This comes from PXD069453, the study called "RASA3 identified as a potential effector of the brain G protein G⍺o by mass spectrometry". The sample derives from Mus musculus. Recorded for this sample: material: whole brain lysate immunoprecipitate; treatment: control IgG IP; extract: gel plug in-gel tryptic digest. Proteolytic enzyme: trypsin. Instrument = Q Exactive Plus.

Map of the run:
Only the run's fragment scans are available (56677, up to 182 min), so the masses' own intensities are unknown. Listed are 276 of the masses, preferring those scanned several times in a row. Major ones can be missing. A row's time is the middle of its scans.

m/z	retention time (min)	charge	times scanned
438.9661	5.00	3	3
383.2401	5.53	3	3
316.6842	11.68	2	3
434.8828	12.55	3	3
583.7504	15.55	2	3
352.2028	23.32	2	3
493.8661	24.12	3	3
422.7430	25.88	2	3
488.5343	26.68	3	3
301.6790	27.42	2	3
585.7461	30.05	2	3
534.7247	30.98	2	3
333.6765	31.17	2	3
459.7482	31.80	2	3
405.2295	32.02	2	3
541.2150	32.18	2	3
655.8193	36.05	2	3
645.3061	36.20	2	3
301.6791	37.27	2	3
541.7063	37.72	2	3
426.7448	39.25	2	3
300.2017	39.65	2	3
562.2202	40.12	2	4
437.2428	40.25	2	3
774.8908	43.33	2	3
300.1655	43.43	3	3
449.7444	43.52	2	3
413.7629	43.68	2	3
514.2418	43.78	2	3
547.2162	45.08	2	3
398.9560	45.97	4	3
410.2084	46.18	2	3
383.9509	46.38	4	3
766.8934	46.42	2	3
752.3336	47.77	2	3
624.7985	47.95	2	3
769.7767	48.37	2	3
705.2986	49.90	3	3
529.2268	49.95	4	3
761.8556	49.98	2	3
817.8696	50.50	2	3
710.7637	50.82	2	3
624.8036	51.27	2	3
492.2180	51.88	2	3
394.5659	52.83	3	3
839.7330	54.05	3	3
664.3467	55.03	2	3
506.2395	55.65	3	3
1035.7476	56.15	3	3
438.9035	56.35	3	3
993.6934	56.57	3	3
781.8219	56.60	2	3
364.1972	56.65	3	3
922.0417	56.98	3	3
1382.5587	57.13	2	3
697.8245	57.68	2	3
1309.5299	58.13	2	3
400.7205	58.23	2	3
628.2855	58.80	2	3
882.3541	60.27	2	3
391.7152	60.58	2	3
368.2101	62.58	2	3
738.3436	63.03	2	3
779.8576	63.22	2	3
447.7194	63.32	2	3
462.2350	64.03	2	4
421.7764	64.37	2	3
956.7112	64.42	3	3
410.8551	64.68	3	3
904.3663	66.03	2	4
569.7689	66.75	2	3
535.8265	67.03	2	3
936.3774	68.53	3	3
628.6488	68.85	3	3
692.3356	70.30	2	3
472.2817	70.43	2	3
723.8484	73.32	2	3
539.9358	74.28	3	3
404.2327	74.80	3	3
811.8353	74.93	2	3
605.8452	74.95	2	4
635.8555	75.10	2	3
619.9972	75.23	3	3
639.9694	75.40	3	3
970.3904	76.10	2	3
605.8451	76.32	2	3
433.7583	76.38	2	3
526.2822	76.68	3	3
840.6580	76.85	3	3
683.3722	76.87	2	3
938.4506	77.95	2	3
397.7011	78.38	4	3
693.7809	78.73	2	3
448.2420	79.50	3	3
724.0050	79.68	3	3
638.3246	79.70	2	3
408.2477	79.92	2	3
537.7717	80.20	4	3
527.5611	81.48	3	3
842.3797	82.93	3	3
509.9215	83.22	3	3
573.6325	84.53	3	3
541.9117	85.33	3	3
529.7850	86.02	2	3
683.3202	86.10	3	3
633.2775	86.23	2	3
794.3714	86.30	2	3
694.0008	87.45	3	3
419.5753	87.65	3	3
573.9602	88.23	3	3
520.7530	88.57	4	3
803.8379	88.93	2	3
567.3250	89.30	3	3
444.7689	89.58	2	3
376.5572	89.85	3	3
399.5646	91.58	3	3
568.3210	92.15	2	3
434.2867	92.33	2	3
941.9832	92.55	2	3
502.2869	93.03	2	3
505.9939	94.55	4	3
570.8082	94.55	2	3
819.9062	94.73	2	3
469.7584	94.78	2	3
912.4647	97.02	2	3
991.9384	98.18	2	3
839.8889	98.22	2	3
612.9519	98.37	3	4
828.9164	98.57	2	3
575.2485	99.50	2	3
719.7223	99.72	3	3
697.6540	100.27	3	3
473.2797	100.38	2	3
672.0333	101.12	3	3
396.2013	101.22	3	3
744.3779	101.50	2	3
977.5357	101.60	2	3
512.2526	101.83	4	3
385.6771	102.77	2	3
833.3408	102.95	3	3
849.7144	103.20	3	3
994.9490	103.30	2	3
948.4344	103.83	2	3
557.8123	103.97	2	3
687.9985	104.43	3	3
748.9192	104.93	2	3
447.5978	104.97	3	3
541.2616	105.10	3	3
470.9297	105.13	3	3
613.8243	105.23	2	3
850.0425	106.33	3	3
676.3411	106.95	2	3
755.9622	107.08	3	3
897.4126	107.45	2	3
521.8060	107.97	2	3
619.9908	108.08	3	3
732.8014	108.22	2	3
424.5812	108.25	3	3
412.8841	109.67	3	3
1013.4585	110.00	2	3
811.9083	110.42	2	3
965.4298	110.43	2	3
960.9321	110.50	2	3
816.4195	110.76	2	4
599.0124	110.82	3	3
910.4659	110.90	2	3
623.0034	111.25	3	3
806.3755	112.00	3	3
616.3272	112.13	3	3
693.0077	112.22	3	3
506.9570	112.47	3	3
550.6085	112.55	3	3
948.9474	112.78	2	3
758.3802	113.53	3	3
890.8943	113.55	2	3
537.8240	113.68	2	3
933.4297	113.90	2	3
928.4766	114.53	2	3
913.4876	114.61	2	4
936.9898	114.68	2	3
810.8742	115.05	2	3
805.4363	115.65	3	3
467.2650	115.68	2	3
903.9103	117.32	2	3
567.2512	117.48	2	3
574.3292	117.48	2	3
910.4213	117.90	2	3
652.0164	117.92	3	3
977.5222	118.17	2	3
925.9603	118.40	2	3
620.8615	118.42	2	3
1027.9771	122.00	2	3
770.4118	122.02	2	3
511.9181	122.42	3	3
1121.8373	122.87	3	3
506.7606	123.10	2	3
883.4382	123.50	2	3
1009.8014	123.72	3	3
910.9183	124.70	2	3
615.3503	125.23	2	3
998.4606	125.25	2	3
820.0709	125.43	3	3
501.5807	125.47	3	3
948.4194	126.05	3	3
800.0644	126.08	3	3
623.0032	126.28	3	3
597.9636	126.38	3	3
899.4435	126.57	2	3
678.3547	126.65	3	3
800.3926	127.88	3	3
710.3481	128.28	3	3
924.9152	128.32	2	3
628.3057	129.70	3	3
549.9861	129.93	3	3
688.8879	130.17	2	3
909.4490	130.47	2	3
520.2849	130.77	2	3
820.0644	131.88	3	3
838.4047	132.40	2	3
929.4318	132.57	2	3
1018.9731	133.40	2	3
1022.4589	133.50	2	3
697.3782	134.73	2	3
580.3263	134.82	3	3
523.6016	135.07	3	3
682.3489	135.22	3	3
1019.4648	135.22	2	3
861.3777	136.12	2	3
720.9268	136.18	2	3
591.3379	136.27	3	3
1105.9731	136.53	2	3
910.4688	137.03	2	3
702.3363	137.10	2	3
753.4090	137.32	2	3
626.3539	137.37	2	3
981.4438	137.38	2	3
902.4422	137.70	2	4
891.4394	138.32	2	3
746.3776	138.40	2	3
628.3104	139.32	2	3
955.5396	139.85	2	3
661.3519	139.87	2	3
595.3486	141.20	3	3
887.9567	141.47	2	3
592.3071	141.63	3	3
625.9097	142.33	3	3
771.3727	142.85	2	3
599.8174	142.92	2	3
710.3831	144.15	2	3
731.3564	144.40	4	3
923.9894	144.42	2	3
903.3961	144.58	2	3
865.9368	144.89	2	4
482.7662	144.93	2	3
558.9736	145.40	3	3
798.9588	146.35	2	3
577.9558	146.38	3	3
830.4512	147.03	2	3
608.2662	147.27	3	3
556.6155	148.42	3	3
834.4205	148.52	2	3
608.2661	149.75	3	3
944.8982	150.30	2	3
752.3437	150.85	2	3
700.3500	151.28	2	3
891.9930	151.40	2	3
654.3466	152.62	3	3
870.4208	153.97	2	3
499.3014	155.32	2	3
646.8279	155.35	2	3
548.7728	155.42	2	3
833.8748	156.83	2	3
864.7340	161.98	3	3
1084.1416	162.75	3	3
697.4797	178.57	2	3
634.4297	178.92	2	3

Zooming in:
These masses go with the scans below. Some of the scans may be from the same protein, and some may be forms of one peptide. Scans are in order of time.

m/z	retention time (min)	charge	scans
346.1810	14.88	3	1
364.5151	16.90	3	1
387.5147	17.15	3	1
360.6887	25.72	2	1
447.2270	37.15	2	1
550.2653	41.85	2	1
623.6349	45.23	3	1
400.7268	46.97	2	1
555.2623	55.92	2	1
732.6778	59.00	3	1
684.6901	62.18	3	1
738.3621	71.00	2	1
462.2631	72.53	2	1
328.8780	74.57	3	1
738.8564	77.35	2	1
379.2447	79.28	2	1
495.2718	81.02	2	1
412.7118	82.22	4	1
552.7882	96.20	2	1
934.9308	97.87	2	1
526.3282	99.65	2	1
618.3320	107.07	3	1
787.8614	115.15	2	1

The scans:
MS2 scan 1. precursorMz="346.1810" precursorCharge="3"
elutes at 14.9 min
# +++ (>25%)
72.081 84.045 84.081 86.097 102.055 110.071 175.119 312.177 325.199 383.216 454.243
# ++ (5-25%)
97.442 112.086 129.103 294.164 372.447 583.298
ID: RPAEAEAHR (99%)
Peak labels:
imm E	102.055
y1	175.119
y3	383.216
b4	454.243
imm H	110.071
b3	325.199
imm E-H2O	84.045
y2	312.177
y5	583.298
imm R-NH3	112.086

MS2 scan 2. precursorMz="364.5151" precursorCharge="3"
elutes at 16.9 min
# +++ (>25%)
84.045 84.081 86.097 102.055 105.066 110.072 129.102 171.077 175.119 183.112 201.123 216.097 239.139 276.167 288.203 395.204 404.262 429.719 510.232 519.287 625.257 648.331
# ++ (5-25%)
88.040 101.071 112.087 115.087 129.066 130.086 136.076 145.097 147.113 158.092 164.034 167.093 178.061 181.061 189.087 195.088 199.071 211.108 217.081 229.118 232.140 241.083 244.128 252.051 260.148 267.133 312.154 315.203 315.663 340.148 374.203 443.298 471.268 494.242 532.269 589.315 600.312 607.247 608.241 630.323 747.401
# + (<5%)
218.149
ID: SQEVEDKTR (99%)
Peak labels:
y5	648.331
imm K-NH3	84.081
y4	519.287
y2	276.167
imm E-H2O	84.045
y1	175.119
y3	404.262
imm E	102.055
b2	216.097
y7-H2O^2	429.719
y8-NH3^2	494.242
b2-NH3	199.071
imm Q	101.071
y6^2	374.203
y5-H2O	630.323
y6	747.401
y1-NH3	158.092
y5-H2O^2	315.663
y4^2	260.148
imm D	88.040
imm R-NH3	112.087

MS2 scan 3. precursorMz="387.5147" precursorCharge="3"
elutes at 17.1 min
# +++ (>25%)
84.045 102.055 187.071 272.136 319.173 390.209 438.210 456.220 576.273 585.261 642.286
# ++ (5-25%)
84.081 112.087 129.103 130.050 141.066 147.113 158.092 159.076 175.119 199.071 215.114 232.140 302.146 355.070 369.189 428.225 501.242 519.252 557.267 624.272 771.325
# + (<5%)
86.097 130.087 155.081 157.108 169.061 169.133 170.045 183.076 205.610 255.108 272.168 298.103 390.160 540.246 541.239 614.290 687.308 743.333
ID: RDPSEGEASGR (99%)
Peak labels:
y4	390.209
imm E	102.055
y3	319.173
imm E-H2O	84.045
b4-H2O	438.210
y6	576.273
b2	272.136
b4	456.220
int(EG)	187.071
b6	642.286
b5	585.261
y1	175.119
int(AS)	159.076
y5	519.252
b3	369.189
a5	557.267
b7	771.325
y2	232.140
y1-NH3	158.092
a4	428.225
imm R-NH3	112.087
y5-H2O	501.242
b6-H2O	624.272
int(AS-H2O)	141.066
y2-NH3	215.114
y3-NH3	302.146
a6	614.290
y7-H2O	687.308
y1-H2O	157.108
b2-NH3	255.108
int(EG-H2O)	169.061
a7	743.333

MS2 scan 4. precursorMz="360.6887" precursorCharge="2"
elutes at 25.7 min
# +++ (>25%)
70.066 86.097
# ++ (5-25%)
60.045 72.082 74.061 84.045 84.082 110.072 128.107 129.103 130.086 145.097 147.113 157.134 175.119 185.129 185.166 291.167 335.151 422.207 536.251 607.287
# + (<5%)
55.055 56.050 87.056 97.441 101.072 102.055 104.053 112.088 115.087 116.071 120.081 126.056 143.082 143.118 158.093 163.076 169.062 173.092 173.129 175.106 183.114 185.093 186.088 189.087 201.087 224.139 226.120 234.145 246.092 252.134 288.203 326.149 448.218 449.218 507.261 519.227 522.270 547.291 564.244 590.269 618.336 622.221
ID: LANMGSK (99%)
Peak labels:
imm L/I	86.097
imm K-NH3	84.082
y1-H2O	129.103
a2	157.134
y1	147.113
y6	607.287
y3	291.167
y5	536.251
imm S	60.045
y1-NH3	130.086
b2	185.129
y4	422.207
int(AN-CO)	158.093
imm N	87.056
imm M	104.053
y2	234.145
int(NM)	246.092
y5-NH3	519.227
int(AN)	186.088

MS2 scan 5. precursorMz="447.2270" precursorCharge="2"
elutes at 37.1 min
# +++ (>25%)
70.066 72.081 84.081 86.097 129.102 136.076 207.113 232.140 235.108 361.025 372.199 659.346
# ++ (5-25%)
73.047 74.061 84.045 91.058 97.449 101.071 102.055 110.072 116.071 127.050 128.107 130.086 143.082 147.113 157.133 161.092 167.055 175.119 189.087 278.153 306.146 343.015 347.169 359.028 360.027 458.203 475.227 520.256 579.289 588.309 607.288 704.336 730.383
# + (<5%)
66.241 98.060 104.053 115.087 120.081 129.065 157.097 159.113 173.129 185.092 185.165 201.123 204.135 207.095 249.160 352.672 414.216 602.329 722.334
ID: YAALQN[+0.9840]GR (99%)
Peak labels:
imm Y	136.076
a2	207.113
imm L/I	86.097
y6	659.346
b2	235.108
y2	232.140
y1	175.119
y4	475.227
y3	347.169
y5	588.309
b3	306.146
y7	730.383
imm Q-NH3	84.045
int(AA)	143.082
imm Q	101.071
a3	278.153
y4-NH3	458.203
int(AA-CO)	115.087

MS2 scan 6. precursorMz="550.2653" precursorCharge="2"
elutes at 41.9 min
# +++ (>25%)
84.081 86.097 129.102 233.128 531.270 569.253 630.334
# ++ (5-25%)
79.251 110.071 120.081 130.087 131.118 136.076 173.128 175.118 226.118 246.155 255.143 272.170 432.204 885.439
ID: [-17.0265]-QDDKVVC[+57.0215]PR (99%)
Peak labels:
y4	531.270
y5	630.334
b5	569.253
imm K-NH3	84.081
y1	175.118
y3	432.204
y2-NH3	255.143
y2	272.170

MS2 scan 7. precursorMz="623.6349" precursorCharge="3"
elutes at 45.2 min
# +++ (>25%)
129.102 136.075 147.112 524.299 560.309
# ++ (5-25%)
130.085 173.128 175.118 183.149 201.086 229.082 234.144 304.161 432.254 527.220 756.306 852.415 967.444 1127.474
ID: KVLDANTC[+57.0215]DYEQKER (90%)
Peak labels:
imm Y	136.075
y4	560.309
y1	175.118
y8	1127.474
y7	967.444
y6	852.415
y12-NH3^2	756.306
y3	432.254
y2	304.161

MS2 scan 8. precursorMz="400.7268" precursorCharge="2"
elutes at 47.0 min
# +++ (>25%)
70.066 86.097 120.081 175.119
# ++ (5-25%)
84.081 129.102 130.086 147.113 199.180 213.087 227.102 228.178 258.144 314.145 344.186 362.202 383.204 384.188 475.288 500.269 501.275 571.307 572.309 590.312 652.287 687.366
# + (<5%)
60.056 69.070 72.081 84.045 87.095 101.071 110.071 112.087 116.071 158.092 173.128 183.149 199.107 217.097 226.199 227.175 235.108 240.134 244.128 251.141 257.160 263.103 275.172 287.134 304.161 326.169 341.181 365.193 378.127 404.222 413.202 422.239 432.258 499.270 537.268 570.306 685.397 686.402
ID: IPDISQK (90%)
Peak labels:
imm L/I	86.097
imm P	70.066
y6^2	344.186
y1-H2O	129.102
imm K-NH3	84.081
y6	687.366
y5	590.312
y1	147.113
y4	475.288
y2-NH3	258.144
y1-NH3	130.086
y3	362.202
b3	326.169
y2-H2O	257.160
imm Q	101.071
a2	183.149
imm Q-NH3	84.045
y2	275.172
int(PDIS)	413.202

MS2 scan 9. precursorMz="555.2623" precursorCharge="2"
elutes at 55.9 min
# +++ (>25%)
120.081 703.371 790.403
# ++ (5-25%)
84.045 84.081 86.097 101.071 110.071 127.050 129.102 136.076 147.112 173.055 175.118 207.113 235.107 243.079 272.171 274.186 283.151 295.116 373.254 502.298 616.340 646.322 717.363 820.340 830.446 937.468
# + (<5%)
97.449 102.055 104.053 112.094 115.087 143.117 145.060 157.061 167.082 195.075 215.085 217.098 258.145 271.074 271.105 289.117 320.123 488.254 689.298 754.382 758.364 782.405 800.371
ID: GDFSSNEVVR (99%)
Peak labels:
imm F	120.081
y7	790.403
y6	703.371
y1	175.118
y5	616.340
int(FS)	235.107
y2	274.186
y3	373.254
y4	502.298
int(FS-CO)	207.113
y8	937.468
imm E-H2O	84.045
b2	173.055
a2	145.060
imm E	102.055
int(FS-H2O)	217.098
b3	320.123

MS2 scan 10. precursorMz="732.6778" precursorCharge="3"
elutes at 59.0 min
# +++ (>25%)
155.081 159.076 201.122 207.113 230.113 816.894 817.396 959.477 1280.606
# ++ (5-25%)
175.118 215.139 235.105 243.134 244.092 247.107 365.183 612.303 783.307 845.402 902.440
ID: SAAYNGPPASPSHETGAFAHAR (90%)
Peak labels:
b3	230.113
b2	159.076
y12	1280.606
y16^2	816.894
int(AY-CO)	207.113
int(GP)	155.081
y9	959.477
y17^2	845.402
y1	175.118
int(AY)	235.105

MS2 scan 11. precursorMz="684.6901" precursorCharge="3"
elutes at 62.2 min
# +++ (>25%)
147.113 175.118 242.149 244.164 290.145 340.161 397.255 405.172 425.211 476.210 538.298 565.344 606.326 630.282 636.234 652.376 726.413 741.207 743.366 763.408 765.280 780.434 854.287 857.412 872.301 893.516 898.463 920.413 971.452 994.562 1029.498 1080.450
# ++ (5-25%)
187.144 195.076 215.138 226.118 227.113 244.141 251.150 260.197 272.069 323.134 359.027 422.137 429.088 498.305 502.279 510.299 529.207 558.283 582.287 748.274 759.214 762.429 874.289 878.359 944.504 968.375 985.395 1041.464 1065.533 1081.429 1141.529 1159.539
ID: SRPSSDLNNSTLQSPAHLK (99%)
Peak labels:
y6	652.376
b6	630.282
y5	565.344
b8	857.412
y7	780.434
y7-NH3	763.408
b7	743.366
y8	893.516
b9	971.452
y1	147.113
y3	397.255
y9	994.562
b11	1159.539
b11-H2O	1141.529
b2-NH3	227.113
y7-H2O	762.429
y2	260.197
b2	244.141
b10-NH3	1041.464

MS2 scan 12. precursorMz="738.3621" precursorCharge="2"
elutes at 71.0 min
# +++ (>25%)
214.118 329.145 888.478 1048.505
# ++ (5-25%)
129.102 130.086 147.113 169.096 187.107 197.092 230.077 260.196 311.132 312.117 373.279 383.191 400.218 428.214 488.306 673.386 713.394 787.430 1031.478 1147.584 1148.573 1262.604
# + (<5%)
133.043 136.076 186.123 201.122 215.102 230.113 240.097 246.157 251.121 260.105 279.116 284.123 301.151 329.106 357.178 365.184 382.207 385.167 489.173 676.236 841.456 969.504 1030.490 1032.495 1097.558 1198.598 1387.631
ID: VNDVC[+57.0215]TNGQDLIK (99%)
Peak labels:
b3	329.145
y9	1048.505
y8	888.478
b2	214.118
y1	147.113
int(ND)	230.077
y7	787.430
y11	1262.604
y6	673.386
int(DV-CO)	187.107
y10	1147.584
b3-NH3	312.117
y4	488.306
y9-NH3	1031.478
y2	260.196
b2-NH3	197.092
a4	400.218
y1-NH3	130.086
y1-H2O	129.102
y3	373.279
b4	428.214
b3-H2O	311.132
a2	186.123
imm C(cam)	133.043
int(NDVC[+57.0215])	489.173
y9-H2O	1030.490
int(DV)	215.102
a3	301.151
int(VC[+57.0215])	260.105
int(QDL)	357.178

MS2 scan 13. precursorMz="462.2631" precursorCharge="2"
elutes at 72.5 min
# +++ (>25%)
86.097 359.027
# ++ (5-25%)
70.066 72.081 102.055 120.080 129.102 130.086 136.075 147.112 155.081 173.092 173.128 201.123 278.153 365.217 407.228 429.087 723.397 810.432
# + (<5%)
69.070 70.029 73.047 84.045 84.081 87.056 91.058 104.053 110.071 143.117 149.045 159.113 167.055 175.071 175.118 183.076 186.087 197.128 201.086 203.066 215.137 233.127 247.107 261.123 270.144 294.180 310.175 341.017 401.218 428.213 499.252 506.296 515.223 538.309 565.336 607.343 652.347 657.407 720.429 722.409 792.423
ID: ISGTSIAFK (99%)
Peak labels:
imm L/I	86.097
y8	810.432
y1	147.112
a2	173.128
y7	723.397
y1-H2O	129.102
b2	201.123
imm F	120.080
y3	365.217
y1-NH3	130.086
y2	294.180
imm K-NH3	84.081
y8-H2O	792.423
y5	565.336
b5-H2O	428.213

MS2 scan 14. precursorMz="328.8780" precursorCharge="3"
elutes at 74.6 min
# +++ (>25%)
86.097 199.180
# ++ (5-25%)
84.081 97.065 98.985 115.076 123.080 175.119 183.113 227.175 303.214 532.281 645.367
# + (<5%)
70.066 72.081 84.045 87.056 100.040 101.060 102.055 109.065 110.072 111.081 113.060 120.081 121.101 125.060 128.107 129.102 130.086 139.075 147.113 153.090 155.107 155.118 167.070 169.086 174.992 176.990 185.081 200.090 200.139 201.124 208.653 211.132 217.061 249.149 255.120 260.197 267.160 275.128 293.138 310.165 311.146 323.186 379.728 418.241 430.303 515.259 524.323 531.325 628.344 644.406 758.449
ID: LLLLNDKR (99%)
Peak labels:
imm L/I	86.097
a2	199.180
y2	303.214
y5	645.367
y4	532.281
b2	227.175
y1	175.119
imm K-NH3	84.081
y6^2	379.728
y5^2	323.186
y3	418.241
y6	758.449
y4-NH3	515.259
imm N	87.056
y5-NH3	628.344

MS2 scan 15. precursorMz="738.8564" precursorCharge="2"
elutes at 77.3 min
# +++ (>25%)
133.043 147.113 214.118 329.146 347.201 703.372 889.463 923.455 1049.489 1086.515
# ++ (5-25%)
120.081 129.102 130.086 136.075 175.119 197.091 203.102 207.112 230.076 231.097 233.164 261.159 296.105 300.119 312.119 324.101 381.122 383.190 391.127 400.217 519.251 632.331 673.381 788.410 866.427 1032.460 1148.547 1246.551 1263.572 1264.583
Compared with scan 12, the neutral mass is about 0.99 Da heavier. Shared peaks include scan 12's b2, b3, y1 and y6. Moved by the same mass: scan 12's y7 to 788.410, y8 to 889.463, y9 to 1049.489, y10 to 1148.547, y11 to 1263.572.
ID: VNDVC[+57.0215]TN[+0.9840]GQDLIK (98%)
Peak labels:
b3	329.146
y9	1049.489
y8	889.463
imm C(cam)	133.043
y1	147.113
b2	214.118
y1-H2O	129.102
int(ND)	230.076
y6	673.381
y7	788.410
y10	1148.547
y1-NH3	130.086
y11 iso1	1264.583
y9-NH3	1032.460
y11	1263.572
y11-NH3	1246.551
b3-NH3	312.119
b2-NH3	197.091

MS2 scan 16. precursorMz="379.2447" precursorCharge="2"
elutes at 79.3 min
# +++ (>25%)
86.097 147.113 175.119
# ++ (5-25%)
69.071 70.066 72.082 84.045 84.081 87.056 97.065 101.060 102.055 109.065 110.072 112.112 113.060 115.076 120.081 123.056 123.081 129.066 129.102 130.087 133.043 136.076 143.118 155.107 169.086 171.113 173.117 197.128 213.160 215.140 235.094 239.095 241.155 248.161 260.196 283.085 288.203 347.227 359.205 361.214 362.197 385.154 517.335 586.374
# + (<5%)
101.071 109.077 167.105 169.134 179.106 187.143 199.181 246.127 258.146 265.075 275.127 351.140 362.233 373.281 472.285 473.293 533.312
ID: none found

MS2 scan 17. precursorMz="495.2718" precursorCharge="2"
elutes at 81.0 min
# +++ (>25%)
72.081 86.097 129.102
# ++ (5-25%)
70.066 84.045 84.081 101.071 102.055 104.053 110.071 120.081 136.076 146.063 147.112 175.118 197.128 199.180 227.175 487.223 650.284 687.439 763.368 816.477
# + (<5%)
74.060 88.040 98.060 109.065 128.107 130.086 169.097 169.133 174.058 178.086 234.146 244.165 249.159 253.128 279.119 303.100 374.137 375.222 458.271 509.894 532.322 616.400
ID: [+42.0106]-MEALKVEK (99%)
Peak labels:
imm L/I	86.097
imm V	72.081
y1-H2O	129.102
b4	487.223
imm K-NH3	84.081
y1	147.112
imm E	102.055
a1	146.063
imm M	104.053
y7	816.477
imm E-H2O	84.045
y6	687.439
b3	374.137
b1	174.058
y5	616.400
b2	303.100
y1-NH3	130.086
y3	375.222

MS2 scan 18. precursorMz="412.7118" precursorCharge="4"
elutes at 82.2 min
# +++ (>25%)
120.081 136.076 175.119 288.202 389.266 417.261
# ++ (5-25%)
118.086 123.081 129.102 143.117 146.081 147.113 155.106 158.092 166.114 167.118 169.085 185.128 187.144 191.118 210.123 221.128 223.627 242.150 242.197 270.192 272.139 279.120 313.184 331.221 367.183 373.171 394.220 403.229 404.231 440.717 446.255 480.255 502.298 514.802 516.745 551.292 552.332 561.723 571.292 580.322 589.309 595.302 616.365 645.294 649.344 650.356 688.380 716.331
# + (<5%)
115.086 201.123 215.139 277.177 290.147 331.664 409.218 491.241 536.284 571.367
ID: RLFYSTFATDDRR (99%)
Peak labels:
imm Y	136.076
imm F	120.081
b3	417.261
y1	175.119
a3	389.266
b2	270.192
b4	580.322
y3^2	223.627
y6^2	367.183
y2	331.221
b5-H2O	649.344
y7^2	440.717
a4	552.332
y2^2	166.114
y6-NH3	716.331
a2	242.197
y4-H2O^2	272.139
y5-NH3	645.294
y1-NH3	158.092
y5^2	331.664
y8^2	491.241
Likely interfering peptide: SRPFTVAASFR [z=3] - y3 409.218, y4 480.255, y5 551.292, b5 589.309, b6 688.380

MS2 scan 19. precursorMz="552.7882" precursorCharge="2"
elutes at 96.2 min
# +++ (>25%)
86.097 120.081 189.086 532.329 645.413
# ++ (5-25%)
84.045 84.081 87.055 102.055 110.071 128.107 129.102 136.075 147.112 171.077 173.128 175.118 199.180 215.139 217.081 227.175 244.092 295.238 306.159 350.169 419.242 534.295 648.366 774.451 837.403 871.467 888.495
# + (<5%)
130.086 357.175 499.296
ID: SENELILMR (99%)
Peak labels:
imm L/I	86.097
y4	532.329
a2	189.086
y5	645.413
y7	888.495
y3	419.242
imm E-H2O	84.045
b2	217.081
y1	175.118
imm N	87.055
imm E	102.055
int(LI-CO)	199.180
int(LI)	227.175
int(EN)	244.092
y7-NH3	871.467
y6	774.451
y2	306.159
int(NEL)	357.175

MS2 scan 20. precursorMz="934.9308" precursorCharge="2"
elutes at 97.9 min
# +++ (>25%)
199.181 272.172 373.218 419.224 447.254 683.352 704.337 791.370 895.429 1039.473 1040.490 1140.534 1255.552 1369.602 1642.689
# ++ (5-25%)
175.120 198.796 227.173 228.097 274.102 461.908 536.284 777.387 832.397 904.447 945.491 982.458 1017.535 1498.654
ID: LLGSENDTGSPDFYTPR (90%)
Peak labels:
y7	895.429
a2	199.181
y9	1039.473
y10	1140.534
y5	683.352
y2	272.172
y12	1369.602
y3	373.218
y15	1642.689
y11	1255.552
y8	982.458
b2	227.173
y4	536.284
y1	175.120
y13	1498.654
int(GSE)	274.102

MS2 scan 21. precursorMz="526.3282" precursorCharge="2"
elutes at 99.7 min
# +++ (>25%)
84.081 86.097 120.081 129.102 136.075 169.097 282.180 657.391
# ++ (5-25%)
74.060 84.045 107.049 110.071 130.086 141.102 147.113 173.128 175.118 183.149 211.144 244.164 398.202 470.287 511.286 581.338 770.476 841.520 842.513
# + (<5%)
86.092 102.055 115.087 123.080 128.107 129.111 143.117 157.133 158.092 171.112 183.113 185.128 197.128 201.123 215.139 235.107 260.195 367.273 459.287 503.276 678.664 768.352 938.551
ID: LPALPTQALK (99%)
Peak labels:
imm L/I	86.097
y6	657.391
int(PA)	169.097
b3	282.180
y1-H2O	129.102
imm K-NH3	84.081
y8	841.520
y7	770.476
y1	147.113
a2	183.149
b2	211.144
int(PA-CO)	141.102
int(PTQA)	398.202
imm Q-NH3	84.045
int(PTQAL)	511.286
y1-NH3	130.086
imm T	74.060
int(AL-CO)	157.133
y2	260.195
y4	459.287
y9	938.551
int(AL)	185.128

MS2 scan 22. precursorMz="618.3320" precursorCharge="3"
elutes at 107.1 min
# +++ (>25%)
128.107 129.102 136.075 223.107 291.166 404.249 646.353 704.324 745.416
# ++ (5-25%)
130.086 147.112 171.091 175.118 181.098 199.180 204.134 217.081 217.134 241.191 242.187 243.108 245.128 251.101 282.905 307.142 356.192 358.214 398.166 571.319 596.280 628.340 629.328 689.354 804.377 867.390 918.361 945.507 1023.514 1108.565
ID: LKPFLGSSDYVNQISGK (99%)
Peak labels:
y1-H2O	129.102
imm Y	136.075
y6	646.353
y3	291.166
y7	745.416
y4	404.249
b9	945.507
b10	1108.565
y2	204.134
int(PF)	245.128
y1	147.112
int(PFL)	358.214
int(NQ)	243.108
y6-NH3	629.328
int(PF-CO)	217.134
y6-H2O	628.340
b2	242.187
y9	1023.514
int(NQI)	356.192
y1-NH3	130.086

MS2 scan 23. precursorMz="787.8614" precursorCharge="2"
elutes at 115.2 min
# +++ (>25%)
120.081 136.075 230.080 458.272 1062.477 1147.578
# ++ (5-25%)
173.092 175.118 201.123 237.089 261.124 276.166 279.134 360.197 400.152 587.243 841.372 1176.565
ID: RDEADINTFIYM[+15.9949]A (90%)
Peak labels:
imm Y	136.075
b9	1062.477
imm F	120.081
y2	237.089
y3	400.152
y2-CH4SO	173.092
b5	587.243

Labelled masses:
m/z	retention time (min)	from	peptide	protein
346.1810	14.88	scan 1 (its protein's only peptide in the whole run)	RPAEAEAHR	Flot2 (rests on one peptide)
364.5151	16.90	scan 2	SQEVEDKTR	Kif5c
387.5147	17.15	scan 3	RDPSEGEASGR	Mark1
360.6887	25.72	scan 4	LANMGSK	Frmd4a
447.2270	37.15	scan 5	YAALQN[+0.9840]GR	Mark1
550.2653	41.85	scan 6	[-17.0265]-QDDKVVC[+57.0215]PR	Maea
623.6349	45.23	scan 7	KVLDANTC[+57.0215]DYEQKER	Mark1
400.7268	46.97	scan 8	IPDISQK	Sgip1
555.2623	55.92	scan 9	GDFSSNEVVR	Frmd4a
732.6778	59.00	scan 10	SAAYNGPPASPSHETGAFAHAR	Mark1
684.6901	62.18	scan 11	SRPSSDLNNSTLQSPAHLK	Mark1
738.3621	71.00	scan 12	VNDVC[+57.0215]TNGQDLIK	Sptan1
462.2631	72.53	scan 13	ISGTSIAFK	Mark1 (or a close relative)
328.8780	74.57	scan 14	LLLLNDKR	Kif5c
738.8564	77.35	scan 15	VNDVC[+57.0215]TN[+0.9840]GQDLIK	Sptan1
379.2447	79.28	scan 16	unlabelled	-
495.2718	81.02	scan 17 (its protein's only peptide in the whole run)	[+42.0106]-MEALKVEK	Smyd3 (rests on one peptide)
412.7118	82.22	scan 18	RLFYSTFATDDRR	Echs1
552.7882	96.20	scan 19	SENELILMR	Rufy2
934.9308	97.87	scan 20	LLGSENDTGSPDFYTPR	Frmd4a
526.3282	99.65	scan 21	LPALPTQALK	Frmd4a
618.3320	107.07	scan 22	LKPFLGSSDYVNQISGK	Osbpl8
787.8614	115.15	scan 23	RDEADINTFIYM[+15.9949]A	Cul5

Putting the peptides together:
- Scans 2 and 14: 2 peptides of Kinesin heavy chain isoform 5C (Kif5c, P28738). These scans cover residues 501-509 and 769-776 of its 956 residues.
- Scans 3, 5, 7, 10, 11 and 13: 6 peptides of Serine/threonine-protein kinase MARK1 (Mark1, Q8VHJ5). These scans cover residues 390-408, 514-521, 624-645, 663-673, 723-737 and 775-783 of its 795 residues. 1 of the peptides could also come from a close relative.
- Scans 4, 9, 20 and 21: 4 peptides of FERM domain-containing protein 4A (Frmd4a, Q8BIE6). These scans cover residues 136-145, 151-160, 337-343 and 703-719 of its 1020 residues.